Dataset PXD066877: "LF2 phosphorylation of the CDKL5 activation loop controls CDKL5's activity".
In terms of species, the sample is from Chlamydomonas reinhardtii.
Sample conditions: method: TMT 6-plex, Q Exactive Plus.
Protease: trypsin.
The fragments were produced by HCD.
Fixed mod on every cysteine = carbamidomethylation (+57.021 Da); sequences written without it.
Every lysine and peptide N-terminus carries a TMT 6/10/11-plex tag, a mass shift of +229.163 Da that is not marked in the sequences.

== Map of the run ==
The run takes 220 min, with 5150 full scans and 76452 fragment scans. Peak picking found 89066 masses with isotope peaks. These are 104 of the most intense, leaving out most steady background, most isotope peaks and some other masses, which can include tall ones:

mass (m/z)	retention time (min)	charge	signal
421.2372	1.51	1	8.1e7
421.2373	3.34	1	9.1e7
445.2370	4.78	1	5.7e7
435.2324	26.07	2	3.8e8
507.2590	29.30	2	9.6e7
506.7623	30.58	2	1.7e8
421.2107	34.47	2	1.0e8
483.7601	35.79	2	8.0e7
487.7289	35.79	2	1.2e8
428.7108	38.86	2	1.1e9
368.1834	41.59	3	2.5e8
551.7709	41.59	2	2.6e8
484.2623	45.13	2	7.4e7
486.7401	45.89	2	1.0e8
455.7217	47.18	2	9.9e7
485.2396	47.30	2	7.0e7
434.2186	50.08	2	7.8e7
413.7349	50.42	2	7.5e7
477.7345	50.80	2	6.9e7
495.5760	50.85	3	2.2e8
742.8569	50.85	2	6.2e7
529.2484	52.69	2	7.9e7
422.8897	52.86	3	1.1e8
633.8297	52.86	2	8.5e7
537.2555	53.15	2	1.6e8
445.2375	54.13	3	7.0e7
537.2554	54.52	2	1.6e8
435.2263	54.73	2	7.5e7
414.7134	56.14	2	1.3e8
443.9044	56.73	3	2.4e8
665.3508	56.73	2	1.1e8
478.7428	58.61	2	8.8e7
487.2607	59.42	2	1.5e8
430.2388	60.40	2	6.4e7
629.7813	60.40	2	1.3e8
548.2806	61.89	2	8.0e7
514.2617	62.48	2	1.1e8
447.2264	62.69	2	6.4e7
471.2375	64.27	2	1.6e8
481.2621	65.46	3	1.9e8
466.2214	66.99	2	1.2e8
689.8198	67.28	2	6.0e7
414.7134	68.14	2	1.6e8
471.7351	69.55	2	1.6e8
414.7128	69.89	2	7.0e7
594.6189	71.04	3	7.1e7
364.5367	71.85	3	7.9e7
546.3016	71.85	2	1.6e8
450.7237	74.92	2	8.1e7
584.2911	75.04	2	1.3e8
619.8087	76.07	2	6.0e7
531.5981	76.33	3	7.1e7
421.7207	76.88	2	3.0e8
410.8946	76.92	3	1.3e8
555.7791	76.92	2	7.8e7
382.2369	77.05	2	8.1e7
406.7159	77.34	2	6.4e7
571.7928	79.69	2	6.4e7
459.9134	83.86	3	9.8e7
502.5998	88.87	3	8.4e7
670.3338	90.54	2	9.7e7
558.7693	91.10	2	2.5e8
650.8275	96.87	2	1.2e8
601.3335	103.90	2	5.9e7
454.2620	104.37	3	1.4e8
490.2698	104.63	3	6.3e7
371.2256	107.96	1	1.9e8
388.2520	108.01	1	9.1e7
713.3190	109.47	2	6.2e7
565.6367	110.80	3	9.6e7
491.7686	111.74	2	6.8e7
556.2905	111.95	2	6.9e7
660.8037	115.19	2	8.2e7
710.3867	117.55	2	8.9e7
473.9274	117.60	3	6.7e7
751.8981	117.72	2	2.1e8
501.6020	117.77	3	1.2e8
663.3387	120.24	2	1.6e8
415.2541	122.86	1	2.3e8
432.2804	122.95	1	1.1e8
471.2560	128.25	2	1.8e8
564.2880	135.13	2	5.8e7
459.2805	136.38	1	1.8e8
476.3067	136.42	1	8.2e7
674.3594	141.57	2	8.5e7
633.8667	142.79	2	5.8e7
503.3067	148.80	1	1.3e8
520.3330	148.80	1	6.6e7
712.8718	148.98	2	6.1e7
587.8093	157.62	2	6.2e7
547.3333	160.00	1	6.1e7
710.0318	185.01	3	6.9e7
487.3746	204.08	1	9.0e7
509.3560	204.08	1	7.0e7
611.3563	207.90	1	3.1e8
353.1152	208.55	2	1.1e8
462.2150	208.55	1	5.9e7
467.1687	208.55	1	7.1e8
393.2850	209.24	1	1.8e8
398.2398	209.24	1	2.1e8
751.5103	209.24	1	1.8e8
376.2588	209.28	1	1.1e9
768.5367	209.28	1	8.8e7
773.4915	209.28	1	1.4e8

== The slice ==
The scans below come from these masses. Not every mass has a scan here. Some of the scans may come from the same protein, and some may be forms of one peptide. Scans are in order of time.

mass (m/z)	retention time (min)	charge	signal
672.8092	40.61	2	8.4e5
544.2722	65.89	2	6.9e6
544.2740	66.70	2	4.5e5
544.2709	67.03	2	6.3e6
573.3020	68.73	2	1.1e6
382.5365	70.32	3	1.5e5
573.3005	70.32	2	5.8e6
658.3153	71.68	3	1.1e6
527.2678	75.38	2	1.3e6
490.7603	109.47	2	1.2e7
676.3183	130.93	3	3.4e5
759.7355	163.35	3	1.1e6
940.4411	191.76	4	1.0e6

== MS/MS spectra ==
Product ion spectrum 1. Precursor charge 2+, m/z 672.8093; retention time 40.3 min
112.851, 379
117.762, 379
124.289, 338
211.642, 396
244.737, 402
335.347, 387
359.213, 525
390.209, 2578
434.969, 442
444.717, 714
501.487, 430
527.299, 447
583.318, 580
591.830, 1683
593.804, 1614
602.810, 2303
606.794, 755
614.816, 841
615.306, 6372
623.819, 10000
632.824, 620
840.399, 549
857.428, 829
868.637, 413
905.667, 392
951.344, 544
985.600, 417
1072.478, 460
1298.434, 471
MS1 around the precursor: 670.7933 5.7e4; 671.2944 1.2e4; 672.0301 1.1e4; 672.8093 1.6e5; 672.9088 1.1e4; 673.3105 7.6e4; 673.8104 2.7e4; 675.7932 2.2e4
Matched peaks: none
What it could be: unassigned

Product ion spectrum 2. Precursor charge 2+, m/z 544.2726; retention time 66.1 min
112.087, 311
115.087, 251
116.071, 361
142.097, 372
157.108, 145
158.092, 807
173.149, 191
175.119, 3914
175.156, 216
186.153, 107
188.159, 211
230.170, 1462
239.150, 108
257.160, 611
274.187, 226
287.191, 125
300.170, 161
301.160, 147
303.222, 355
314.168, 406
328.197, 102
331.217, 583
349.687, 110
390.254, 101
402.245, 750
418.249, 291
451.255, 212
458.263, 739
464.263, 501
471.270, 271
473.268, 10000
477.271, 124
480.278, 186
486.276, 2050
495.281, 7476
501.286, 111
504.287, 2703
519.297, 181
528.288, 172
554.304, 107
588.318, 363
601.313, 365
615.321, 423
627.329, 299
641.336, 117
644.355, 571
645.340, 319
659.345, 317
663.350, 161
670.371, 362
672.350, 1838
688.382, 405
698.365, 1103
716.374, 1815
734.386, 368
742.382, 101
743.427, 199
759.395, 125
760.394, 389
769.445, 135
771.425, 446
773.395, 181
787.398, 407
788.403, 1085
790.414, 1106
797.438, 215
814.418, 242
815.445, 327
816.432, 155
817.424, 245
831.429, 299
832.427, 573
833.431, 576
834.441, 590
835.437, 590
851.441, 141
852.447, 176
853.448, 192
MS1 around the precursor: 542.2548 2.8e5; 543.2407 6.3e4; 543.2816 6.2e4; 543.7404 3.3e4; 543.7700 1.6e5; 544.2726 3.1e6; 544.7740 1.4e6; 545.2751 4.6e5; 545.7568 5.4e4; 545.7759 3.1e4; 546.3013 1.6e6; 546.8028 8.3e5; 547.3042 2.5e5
Matched peaks: {"175.12": "y1 +R", "274.19": "y2 +V", "402.25": "y4 +GA", "331.22": "b1 +T", "418.25": "b2 +S", "519.30": "b3 +T", "157.11": "y1-H2O", "158.09": "y1-NH3", "257.16": "y2-NH3", "328.20": "y3-NH3", "471.27": "y5-H3PO4", "659.35": "y7-H3PO4", "501.29": "b3-H2O", "588.32": "b4-H3PO4", "645.34": "b5-H3PO4", "716.37": "b6-H3PO4", "815.45": "b7-H3PO4", "303.22": "a1", "390.25": "a2", "495.28": "precursor-H3PO4++", "112.09": "immonium R-NH3", "230.17": "cleaved tag"}
What it could be:
* TSTS(+79.97)GAVR | 0.95
Source protein: Uncharacterized protein (CHLRE_04g215250v5, A0A2K3DTS5)

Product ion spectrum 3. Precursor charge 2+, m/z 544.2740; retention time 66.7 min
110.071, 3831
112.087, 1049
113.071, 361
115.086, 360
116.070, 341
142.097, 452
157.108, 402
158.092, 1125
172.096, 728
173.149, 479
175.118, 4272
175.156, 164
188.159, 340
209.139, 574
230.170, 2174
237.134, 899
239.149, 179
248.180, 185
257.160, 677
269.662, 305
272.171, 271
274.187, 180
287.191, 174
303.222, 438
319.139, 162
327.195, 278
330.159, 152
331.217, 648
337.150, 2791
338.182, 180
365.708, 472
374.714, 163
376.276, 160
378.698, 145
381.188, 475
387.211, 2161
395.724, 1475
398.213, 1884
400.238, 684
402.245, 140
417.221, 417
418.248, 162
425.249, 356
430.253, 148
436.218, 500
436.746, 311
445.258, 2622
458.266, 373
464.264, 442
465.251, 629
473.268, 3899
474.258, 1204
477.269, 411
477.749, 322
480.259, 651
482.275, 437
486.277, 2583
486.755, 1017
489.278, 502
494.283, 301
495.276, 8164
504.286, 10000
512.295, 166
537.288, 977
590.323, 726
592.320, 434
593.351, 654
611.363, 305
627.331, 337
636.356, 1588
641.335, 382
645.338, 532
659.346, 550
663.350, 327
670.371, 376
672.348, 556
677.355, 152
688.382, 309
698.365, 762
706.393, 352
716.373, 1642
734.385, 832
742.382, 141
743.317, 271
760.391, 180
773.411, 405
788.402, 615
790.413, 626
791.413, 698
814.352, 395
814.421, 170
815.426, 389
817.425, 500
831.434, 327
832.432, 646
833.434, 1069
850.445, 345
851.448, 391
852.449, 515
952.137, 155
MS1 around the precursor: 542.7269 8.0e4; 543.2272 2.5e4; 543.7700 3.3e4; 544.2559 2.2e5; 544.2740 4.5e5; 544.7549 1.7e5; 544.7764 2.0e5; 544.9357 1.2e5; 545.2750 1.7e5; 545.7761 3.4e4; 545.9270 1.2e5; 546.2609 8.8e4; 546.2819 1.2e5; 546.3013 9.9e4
The same precursor as scan 2. A modification may sit on another residue here, which would move the fragments between the two sites. Shared peaks include scan 2's b1, y1, y2 and y4.
Matched peaks: {"175.12": "y1 +R", "274.19": "y2 +V", "402.25": "y4 +GA", "489.28": "y5 +S", "590.32": "y6 +T", "331.22": "b1 +T", "743.32": "b5", "814.35": "b6 +A", "157.11": "y1-H2O", "158.09": "y1-NH3", "257.16": "y2-NH3", "659.35": "y7-H3PO4", "400.24": "b2-H3PO4", "645.34": "b5-H3PO4", "716.37": "b6-H3PO4", "303.22": "a1", "112.09": "immonium R-NH3", "230.17": "cleaved tag"}
What it could be:
* TS(+79.97)TSGAVR | 0.75
* TST(+79.97)SGAVR | 0.20
These differ only in where the modification sits.
Source protein: Uncharacterized protein (CHLRE_04g215250v5, A0A2K3DTS5)

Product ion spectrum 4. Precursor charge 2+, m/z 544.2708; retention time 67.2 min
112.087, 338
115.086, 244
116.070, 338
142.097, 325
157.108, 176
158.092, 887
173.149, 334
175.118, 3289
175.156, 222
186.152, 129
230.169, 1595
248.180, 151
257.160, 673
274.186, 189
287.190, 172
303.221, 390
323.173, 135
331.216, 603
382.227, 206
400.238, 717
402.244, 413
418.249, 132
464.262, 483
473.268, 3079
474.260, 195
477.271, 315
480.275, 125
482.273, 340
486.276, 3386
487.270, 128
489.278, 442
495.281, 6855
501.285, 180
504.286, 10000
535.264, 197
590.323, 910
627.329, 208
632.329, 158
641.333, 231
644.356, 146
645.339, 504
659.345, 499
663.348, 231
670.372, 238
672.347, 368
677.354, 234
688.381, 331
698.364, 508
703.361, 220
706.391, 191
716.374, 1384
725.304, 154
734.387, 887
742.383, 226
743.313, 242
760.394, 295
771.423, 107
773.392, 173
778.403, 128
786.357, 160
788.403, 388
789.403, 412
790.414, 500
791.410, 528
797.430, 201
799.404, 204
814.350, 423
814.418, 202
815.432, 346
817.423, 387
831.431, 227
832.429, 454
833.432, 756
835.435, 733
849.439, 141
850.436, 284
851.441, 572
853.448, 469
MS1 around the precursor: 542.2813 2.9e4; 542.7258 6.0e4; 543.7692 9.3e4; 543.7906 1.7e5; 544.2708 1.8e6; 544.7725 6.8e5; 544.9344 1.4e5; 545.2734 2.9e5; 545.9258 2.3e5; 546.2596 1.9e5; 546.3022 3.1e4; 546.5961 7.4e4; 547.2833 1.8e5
Same precursor as scan 2. A modification may sit on another residue here, which would move the fragments between the two sites. Shared peaks include that scan's b1, y1, y2 and y4.
Matched peaks: {"175.12": "y1 +R", "274.19": "y2 +V", "402.24": "y4 +GA", "489.28": "y5 +S", "590.32": "y6 +T", "331.22": "b1 +T", "743.31": "b5", "814.35": "b6 +A", "157.11": "y1-H2O", "158.09": "y1-NH3", "257.16": "y2-NH3", "659.35": "y7-H3PO4", "400.24": "b2-H3PO4", "501.29": "b3-H3PO4", "645.34": "b5-H3PO4", "725.30": "b5-H2O", "716.37": "b6-H3PO4", "303.22": "a1", "786.36": "a6", "495.28": "precursor-H3PO4++", "535.26": "precursor-H2O++", "112.09": "immonium R-NH3", "230.17": "cleaved tag"}
What it could be:
* TS(+79.97)TSGAVR | 0.85
* TST(+79.97)SGAVR | 0.10
These differ only in where the modification sits.
Source protein: Uncharacterized protein (CHLRE_04g215250v5, A0A2K3DTS5)

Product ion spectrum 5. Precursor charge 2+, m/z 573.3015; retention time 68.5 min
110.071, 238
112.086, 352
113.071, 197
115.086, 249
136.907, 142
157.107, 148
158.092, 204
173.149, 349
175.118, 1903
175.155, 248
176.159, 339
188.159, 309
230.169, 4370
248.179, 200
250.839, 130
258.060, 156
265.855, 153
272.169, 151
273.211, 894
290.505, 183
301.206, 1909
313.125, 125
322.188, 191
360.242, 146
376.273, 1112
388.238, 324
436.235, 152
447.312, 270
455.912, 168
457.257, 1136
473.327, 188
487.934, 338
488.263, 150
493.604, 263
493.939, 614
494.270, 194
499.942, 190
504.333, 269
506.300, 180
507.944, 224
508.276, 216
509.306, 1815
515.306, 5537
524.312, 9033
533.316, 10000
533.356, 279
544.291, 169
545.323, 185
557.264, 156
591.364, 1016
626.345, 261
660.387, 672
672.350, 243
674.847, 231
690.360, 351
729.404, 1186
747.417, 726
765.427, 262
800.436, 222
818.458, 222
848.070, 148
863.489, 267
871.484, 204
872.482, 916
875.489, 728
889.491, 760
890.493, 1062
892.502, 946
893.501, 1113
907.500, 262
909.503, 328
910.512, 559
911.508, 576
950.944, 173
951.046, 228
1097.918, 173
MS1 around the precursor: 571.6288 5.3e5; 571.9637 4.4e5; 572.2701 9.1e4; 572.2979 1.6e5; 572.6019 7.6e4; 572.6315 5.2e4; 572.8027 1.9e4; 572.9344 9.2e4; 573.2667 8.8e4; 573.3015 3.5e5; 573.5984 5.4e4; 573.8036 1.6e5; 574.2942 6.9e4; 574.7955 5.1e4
Matched peaks: {"376.27": "y1 +K", "447.31": "y2 +A", "504.33": "y3 +G", "591.36": "y4 +S", "301.21": "b1 +A", "388.24": "b2 +S", "660.39": "y5-H3PO4", "747.42": "y6-H3PO4", "457.26": "b3-H3PO4", "544.29": "b4-H3PO4", "672.35": "b6-H3PO4", "273.21": "a1", "360.24": "a2", "524.31": "precursor-H3PO4++", "230.17": "cleaved tag"}
What it could be:
* ASS(+79.97)SGAK | 0.98
Source protein: Uncharacterized protein (CHLRE_04g215250v5, A0A2K3DTS5)

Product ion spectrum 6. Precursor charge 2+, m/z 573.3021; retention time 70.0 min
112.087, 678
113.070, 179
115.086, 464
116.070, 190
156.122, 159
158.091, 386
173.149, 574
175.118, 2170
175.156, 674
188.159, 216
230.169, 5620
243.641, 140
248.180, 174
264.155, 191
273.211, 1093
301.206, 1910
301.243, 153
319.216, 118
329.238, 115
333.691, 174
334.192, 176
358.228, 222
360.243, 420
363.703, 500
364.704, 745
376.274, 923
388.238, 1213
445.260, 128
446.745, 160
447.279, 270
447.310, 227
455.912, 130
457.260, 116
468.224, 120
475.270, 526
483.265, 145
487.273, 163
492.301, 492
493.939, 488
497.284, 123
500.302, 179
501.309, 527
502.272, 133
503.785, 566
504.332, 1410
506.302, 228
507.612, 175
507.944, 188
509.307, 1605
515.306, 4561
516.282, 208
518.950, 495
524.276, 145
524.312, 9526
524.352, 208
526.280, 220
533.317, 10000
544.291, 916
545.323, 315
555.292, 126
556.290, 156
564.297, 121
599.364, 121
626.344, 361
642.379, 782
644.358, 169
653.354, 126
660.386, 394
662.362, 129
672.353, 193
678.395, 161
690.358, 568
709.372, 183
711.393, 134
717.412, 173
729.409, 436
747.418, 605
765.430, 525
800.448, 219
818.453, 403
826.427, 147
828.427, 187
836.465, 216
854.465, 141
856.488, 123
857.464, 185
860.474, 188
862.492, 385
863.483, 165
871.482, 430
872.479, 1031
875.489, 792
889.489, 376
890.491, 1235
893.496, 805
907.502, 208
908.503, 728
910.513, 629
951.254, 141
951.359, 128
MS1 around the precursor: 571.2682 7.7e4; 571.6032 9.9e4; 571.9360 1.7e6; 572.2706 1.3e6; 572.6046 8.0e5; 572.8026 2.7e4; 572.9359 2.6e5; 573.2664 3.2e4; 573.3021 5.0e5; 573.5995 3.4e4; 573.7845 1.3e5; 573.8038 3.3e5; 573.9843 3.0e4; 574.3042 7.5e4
Same precursor as scan 5, but 2 min later. A modification may sit on another residue here, which would move the fragments between the two sites. Shared peaks include that scan's b1, b2, y1, y2 and y3.
Matched peaks: {"376.27": "y1 +K", "447.31": "y2 +A", "504.33": "y3 +G", "301.21": "b1 +A", "388.24": "b2 +S", "475.27": "b3 +S", "660.39": "y5-H3PO4", "747.42": "y6-H3PO4", "457.26": "b3-H2O", "544.29": "b4-H3PO4", "672.35": "b6-H3PO4", "273.21": "a1", "360.24": "a2", "447.28": "a3", "524.31": "precursor-H3PO4++", "564.30": "precursor-H2O++", "230.17": "cleaved tag"}
What it could be:
* ASSS(+79.97)GAK | 0.95
Source protein: Uncharacterized protein (CHLRE_04g215250v5, A0A2K3DTS5)

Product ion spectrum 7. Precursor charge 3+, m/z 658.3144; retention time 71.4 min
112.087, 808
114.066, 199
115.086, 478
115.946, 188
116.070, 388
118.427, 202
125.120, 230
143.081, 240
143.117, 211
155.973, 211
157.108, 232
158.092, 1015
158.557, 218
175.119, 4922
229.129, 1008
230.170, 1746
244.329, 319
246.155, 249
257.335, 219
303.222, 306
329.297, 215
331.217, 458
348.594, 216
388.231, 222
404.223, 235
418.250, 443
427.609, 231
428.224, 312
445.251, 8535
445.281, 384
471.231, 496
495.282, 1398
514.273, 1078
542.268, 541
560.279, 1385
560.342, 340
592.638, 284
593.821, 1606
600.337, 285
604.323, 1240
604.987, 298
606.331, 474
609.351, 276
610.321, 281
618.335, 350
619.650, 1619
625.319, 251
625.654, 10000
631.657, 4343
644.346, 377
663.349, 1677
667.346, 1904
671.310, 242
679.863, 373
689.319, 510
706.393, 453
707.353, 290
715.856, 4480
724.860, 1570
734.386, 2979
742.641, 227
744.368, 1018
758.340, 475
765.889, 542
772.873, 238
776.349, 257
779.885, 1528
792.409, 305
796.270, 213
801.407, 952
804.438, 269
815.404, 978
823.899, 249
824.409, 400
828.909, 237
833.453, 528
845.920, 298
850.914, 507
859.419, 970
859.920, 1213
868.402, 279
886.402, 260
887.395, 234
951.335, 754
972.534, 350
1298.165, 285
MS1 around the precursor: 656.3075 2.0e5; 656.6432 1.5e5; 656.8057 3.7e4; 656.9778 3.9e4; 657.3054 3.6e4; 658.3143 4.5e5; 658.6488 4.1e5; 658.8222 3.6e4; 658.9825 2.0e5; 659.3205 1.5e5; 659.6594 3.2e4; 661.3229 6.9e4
Compared with scan 2, this peptide measures about 885.39 Da heavier. Recurring here: that scan's b1, b2 and y1.
Matched peaks: {"175.12": "y1 +R", "246.16": "y2 +A", "388.23": "y4 +AA", "445.25": "y5 +G", "560.28": "y6 +N(+0.98)", "689.32": "y7 +E", "331.22": "b1 +T", "418.25": "b2 +S", "606.33": "b4 +TS", "663.35": "b5 +G", "734.39": "b6 +A", "833.45": "b7 +V", "495.28": "b8++ +R", "157.11": "y1-H2O", "158.09": "y1-NH3", "229.13": "y2-NH3", "428.22": "y5-NH3", "671.31": "y7-H2O", "758.34": "y8-H3PO4", "886.40": "y9-H3PO4", "772.87": "y16-H3PO4++", "972.53": "b8-NH3", "593.82": "b10-H3PO4++", "715.86": "b12-H3PO4++", "744.37": "b13-H3PO4++", "779.89": "b14-H3PO4++", "815.40": "b15-H3PO4++", "850.91": "b16-H3PO4++", "303.22": "a1", "706.39": "a6", "625.65": "precursor-H3PO4+++", "115.09": "int AA-CO", "143.08": "int AA", "112.09": "immonium R-NH3", "230.17": "cleaved tag"}
What it could be:
* TSTSGAVRQS(+79.97)EN(+0.98)GAAAR | 0.90
Source protein: Uncharacterized protein (CHLRE_04g215250v5, A0A2K3DTS5)

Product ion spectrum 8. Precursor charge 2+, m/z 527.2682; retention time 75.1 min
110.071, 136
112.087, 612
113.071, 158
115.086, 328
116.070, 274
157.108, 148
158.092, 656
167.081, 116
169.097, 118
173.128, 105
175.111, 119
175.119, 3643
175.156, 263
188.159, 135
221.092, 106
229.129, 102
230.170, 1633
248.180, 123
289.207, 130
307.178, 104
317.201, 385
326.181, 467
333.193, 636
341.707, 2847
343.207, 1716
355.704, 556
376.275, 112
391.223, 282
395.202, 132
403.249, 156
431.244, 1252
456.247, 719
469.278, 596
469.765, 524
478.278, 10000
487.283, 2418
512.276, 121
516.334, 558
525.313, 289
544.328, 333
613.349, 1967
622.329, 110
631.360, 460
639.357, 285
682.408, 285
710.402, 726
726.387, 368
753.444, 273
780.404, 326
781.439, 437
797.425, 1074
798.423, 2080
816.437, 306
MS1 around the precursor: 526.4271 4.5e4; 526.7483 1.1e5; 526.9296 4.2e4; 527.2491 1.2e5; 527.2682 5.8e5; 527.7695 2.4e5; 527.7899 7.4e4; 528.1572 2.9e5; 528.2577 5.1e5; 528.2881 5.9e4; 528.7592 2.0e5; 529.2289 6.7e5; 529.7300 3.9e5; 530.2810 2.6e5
Matched peaks: {"175.12": "y1 +R", "343.21": "y3 +PA", "317.20": "b1 +S", "431.24": "b2 +N", "544.33": "b3 +I", "157.11": "y1-H2O", "158.09": "y1-NH3", "229.13": "y2-NH3", "326.18": "y3-NH3", "525.31": "y5-H3PO4", "639.36": "y6-H3PO4", "613.35": "b4-H3PO4", "710.40": "b5-H3PO4", "781.44": "b6-H3PO4", "289.21": "a1", "403.25": "a2", "516.33": "a3", "478.28": "precursor-H3PO4++", "169.10": "int PA", "112.09": "immonium R-NH3", "230.17": "cleaved tag"}
What it could be:
* SNIS(+79.97)PAR | 0.90
Source protein: Uncharacterized protein (CHLRE_07g344300v5, A0A2K3DKV9)

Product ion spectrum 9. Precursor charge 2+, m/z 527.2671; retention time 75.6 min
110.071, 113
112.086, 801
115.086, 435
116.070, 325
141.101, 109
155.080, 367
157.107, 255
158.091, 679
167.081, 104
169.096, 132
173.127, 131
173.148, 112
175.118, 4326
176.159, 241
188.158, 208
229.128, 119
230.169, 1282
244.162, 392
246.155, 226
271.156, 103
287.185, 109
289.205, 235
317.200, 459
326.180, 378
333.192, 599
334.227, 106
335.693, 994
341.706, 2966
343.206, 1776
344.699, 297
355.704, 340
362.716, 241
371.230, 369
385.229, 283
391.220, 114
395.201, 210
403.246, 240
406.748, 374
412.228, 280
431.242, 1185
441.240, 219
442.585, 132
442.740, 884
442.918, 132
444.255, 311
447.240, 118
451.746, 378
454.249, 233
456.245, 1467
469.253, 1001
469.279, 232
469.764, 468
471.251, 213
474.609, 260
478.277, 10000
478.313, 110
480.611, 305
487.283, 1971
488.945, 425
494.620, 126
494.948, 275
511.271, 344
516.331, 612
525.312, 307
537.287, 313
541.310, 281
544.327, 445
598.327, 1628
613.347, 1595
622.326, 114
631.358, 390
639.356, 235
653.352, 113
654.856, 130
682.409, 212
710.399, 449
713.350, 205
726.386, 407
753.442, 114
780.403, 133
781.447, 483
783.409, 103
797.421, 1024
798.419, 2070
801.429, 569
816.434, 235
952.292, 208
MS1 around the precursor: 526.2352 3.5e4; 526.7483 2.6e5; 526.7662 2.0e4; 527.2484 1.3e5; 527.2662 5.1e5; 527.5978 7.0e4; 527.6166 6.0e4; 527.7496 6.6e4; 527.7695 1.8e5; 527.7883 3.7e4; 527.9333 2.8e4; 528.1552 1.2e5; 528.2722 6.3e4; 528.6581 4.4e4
The same precursor as scan 8. The peaks in common include scan 8's b1, b2, b3, y1 and y3.
Matched peaks: {"175.12": "y1 +R", "246.16": "y2 +A", "343.21": "y3 +P", "317.20": "b1 +S", "431.24": "b2 +N", "544.33": "b3 +I", "157.11": "y1-H2O", "158.09": "y1-NH3", "229.13": "y2-NH3", "326.18": "y3-NH3", "412.23": "y4-H3PO4", "525.31": "y5-H3PO4", "639.36": "y6-H3PO4", "613.35": "b4-H3PO4", "710.40": "b5-H3PO4", "289.21": "a1", "403.25": "a2", "516.33": "a3", "478.28": "precursor-H3PO4++", "141.10": "int PA-CO", "169.10": "int PA", "112.09": "immonium R-NH3", "230.17": "cleaved tag"}
What it could be:
* SNIS(+79.97)PAR | 0.85
Source protein: Uncharacterized protein (CHLRE_07g344300v5, A0A2K3DKV9)

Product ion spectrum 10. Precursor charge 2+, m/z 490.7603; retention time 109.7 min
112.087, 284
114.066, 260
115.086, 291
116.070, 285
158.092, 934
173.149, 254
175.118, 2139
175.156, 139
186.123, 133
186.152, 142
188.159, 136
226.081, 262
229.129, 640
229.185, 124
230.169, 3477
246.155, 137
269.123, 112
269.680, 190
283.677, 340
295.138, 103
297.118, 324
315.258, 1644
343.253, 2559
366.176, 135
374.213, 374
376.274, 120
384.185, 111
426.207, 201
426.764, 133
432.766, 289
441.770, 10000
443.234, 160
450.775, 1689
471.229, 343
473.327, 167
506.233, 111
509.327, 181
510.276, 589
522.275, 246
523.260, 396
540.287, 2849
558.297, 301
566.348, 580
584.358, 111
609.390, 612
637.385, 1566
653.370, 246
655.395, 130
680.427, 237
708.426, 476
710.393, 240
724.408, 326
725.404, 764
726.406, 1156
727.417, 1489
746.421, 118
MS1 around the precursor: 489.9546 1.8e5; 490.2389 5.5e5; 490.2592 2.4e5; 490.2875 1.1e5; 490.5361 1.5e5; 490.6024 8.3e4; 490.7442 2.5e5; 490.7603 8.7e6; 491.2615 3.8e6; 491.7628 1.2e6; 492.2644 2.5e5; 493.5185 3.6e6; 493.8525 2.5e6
Matched peaks: {"175.12": "y1 +R", "246.16": "y2 +A", "374.21": "y4 +GA", "343.25": "b1 +L", "158.09": "y1-NH3", "229.13": "y2-NH3", "443.23": "y5-H3PO4", "540.29": "y6-H3PO4", "509.33": "b3-H3PO4", "566.35": "b4-H3PO4", "637.39": "b5-H3PO4", "708.43": "b6-H3PO4", "315.26": "a1", "441.77": "precursor-H3PO4++", "112.09": "immonium R-NH3", "230.17": "cleaved tag"}
What it could be:
* LPS(+79.97)GAAR | 0.95
Source protein: Uncharacterized protein (CHLRE_04g215250v5, A0A2K3DTS5)

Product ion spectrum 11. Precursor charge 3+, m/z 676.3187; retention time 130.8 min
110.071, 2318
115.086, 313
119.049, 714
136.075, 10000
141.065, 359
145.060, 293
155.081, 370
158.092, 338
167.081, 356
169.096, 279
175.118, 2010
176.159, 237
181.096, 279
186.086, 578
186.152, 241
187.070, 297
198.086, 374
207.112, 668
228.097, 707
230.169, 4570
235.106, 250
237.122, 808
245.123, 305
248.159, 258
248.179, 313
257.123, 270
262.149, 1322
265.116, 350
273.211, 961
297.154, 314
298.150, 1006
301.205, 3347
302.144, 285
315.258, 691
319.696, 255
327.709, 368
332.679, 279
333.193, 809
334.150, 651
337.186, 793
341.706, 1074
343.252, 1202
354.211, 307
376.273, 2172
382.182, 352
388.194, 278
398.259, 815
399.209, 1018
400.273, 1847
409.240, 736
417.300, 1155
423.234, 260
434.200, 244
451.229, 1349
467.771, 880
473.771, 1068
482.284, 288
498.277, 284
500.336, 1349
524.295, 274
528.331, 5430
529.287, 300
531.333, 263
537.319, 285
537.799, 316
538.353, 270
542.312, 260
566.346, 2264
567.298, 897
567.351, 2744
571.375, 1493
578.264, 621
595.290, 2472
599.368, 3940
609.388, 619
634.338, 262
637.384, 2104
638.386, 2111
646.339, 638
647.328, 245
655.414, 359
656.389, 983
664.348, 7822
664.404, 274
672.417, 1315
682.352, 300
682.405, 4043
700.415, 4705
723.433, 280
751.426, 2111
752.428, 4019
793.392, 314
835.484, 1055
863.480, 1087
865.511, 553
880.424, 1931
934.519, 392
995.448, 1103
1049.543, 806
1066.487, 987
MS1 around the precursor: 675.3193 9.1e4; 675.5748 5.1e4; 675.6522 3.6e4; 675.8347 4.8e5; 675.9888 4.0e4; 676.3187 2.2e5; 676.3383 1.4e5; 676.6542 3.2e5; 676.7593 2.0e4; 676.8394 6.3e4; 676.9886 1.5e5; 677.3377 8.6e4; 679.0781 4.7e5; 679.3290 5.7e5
Matched peaks: {"175.12": "y1 +R", "262.15": "y2 +S", "399.21": "y3 +H", "498.28": "y4 +V", "343.25": "b1 +L", "400.27": "b2 +G", "528.33": "b3 +Q", "599.37": "b4 +A", "700.42": "b5 +T", "863.48": "b6 +Y", "934.52": "b7 +A", "1049.54": "b8 +D", "158.09": "y1-NH3", "245.12": "y2-NH3", "382.18": "y3-NH3", "567.30": "y5-H3PO4", "664.35": "y6-H3PO4", "332.68": "y6-H3PO4++", "793.39": "y7-H3PO4", "880.42": "y8-H3PO4", "995.45": "y9-H3PO4", "1066.49": "y10-H3PO4", "682.41": "b5-H2O", "315.26": "a1", "500.34": "a3", "571.38": "a4", "672.42": "a5", "835.48": "a6", "186.09": "int GQ", "187.07": "int AD", "207.11": "int YA-CO", "235.11": "int YA", "237.12": "int TY-CO", "257.12": "int GQA", "265.12": "int TY", "110.07": "immonium H", "136.08": "immonium Y", "230.17": "cleaved tag"}
What it could be:
* LGQATYADSEPS(+79.97)VHSR | 0.99
Source protein: Uncharacterized protein (CHLRE_04g215250v5, A0A2K3DTS5)

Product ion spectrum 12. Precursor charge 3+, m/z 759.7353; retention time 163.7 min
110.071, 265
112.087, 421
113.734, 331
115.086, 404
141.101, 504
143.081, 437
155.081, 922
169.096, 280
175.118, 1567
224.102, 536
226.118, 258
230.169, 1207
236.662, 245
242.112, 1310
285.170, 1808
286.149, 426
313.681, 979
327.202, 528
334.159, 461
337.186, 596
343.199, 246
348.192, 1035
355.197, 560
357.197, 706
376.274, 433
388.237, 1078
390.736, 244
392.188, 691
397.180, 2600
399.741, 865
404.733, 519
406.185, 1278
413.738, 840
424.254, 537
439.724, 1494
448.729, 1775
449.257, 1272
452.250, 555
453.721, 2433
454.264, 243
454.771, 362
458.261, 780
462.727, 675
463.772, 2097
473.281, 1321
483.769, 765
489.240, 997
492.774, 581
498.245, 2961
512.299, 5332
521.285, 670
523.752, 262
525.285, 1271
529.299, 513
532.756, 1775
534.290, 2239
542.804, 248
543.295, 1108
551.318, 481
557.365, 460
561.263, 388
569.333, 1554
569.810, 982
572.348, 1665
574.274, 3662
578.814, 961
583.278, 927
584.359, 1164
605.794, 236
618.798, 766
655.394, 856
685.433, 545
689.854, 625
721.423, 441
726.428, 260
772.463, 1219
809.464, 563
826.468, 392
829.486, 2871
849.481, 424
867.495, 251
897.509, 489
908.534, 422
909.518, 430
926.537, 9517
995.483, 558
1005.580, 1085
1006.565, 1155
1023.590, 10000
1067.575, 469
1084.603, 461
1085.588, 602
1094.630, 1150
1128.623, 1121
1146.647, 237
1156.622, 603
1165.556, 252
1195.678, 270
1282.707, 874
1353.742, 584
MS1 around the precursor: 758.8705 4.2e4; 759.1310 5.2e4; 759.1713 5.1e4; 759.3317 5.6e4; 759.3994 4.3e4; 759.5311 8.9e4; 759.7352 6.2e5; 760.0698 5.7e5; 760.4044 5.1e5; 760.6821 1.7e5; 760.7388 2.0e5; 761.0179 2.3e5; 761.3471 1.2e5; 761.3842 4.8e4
Matched peaks: none
What it could be: not identified

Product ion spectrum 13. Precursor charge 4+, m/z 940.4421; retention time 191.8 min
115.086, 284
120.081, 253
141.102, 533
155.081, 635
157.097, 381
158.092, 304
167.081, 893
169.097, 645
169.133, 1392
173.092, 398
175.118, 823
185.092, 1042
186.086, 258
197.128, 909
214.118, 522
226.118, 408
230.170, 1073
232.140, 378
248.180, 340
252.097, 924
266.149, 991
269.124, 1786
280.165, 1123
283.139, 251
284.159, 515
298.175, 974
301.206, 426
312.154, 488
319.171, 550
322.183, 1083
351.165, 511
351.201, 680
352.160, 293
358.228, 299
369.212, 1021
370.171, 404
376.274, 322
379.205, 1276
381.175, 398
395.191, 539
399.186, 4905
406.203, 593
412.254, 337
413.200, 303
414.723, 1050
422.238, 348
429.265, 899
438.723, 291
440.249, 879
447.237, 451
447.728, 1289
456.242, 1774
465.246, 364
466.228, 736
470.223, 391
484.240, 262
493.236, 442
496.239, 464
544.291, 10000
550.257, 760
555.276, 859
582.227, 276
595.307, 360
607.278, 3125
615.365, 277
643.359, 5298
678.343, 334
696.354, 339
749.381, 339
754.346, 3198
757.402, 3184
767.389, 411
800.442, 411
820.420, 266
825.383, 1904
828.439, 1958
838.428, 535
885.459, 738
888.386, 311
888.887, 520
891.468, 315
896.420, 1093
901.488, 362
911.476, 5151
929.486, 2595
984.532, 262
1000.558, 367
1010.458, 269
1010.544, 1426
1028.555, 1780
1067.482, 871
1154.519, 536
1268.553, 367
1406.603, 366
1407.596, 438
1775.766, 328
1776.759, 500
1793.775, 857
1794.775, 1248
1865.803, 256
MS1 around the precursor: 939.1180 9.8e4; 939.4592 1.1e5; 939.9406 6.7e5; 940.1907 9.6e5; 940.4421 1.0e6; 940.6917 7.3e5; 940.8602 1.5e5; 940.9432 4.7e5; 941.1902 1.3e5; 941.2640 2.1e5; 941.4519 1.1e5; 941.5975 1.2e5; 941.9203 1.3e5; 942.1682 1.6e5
Matched peaks: {"175.12": "y1 +R", "232.14": "y2 +G", "319.17": "y3 +S", "406.20": "y4 +S", "493.24": "y5 +S", "550.26": "y6 +G", "607.28": "y7 +G", "754.35": "y8 +F", "825.38": "y9 +A", "896.42": "y10 +A", "1010.46": "y11 +N", "1067.48": "y12 +G", "1154.52": "y13 +S", "1268.55": "y14 +N", "301.21": "b1 +A", "358.23": "b2 +G", "429.27": "b3 +A", "544.29": "b4 +D", "643.36": "b5 +V", "757.40": "b6 +N", "828.44": "b7 +A", "929.49": "b8 +T", "1028.56": "b9 +V", "158.09": "y1-NH3", "1793.78": "y21-H2O", "1865.80": "y22-NH3", "911.48": "b8-H2O", "1010.54": "b9-H2O", "615.37": "a5", "800.44": "a7", "901.49": "a8", "1000.56": "a9", "141.10": "int AP-CO", "155.08": "int AT-H2O", "169.10": "int AP", "169.13": "int VP-CO", "173.09": "int AT", "186.09": "int NA", "197.13": "int VP", "214.12": "int VN", "226.12": "int PAG", "280.17": "int TVP-H2O", "283.14": "int PAGG", "298.18": "int TVP", "312.15": "int VDP", "369.21": "int ATVP", "370.17": "int PAGGS", "413.20": "int DPVT", "440.25": "int PVTAA", "120.08": "immonium F", "230.17": "cleaved tag", "1794.78": "y21-H2O isotope"}
What it could be:
* AGADVNATVPS(+79.97)VDPVTAAPAGGSSSNSGNAAFGGSSSGR with an M+2 precursor | 0.30
* AGADVNATVPSVDPVTAAPAGGS(+79.97)SSNSGNAAFGGSSSGR with an M+2 precursor | 0.25
* AGADVNATVPSVDPVTAAPAGGSS(+79.97)SNSGNAAFGGSSSGR with an M+2 precursor | 0.20
* AGADVNATVPSVDPVTAAPAGGSSS(+79.97)NSGNAAFGGSSSGR with an M+2 precursor | 0.20
These differ only in where the modification sits.
Source protein: Uncharacterized protein (CHLRE_04g215250v5, A0A2K3DTS5)

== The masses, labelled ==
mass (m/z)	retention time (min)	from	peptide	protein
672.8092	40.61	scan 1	unknown	-
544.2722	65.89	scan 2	TSTS(+79.97)GAVR	Uncharacterized protein (A0A2K3DTS5)
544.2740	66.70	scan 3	TS(+79.97)TSGAVR (site uncertain)	Uncharacterized protein (A0A2K3DTS5)
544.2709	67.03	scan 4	TS(+79.97)TSGAVR (site uncertain)	Uncharacterized protein (A0A2K3DTS5)
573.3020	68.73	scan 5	ASS(+79.97)SGAK	Uncharacterized protein (A0A2K3DTS5)
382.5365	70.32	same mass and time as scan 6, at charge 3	ASSS(+79.97)GAK	Uncharacterized protein (A0A2K3DTS5)
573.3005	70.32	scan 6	ASSS(+79.97)GAK	Uncharacterized protein (A0A2K3DTS5)
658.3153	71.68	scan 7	TSTSGAVRQS(+79.97)EN(+0.98)GAAAR	Uncharacterized protein (A0A2K3DTS5)
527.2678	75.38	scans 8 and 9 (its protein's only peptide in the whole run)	SNIS(+79.97)PAR	Uncharacterized protein (A0A2K3DKV9) (rests on one peptide)
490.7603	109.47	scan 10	LPS(+79.97)GAAR	Uncharacterized protein (A0A2K3DTS5)
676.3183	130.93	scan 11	LGQATYADSEPS(+79.97)VHSR	Uncharacterized protein (A0A2K3DTS5)
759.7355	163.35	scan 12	unknown	-
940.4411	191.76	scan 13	AGADVNATVPS(+79.97)VDPVTAAPAGGSSSNSGNAAFGGSSSGR with an M+2 precursor (site uncertain)	Uncharacterized protein (A0A2K3DTS5)

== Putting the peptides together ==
- Scans 2, 3, 4, 5, 6, 7, 10, 11 and 13: 6 peptides of Uncharacterized protein (CHLRE_04g215250v5, A0A2K3DTS5). These scans cover residues 137-143, 473-488, 551-567, 1621-1659 and 1823-1829 of its 2462 residues.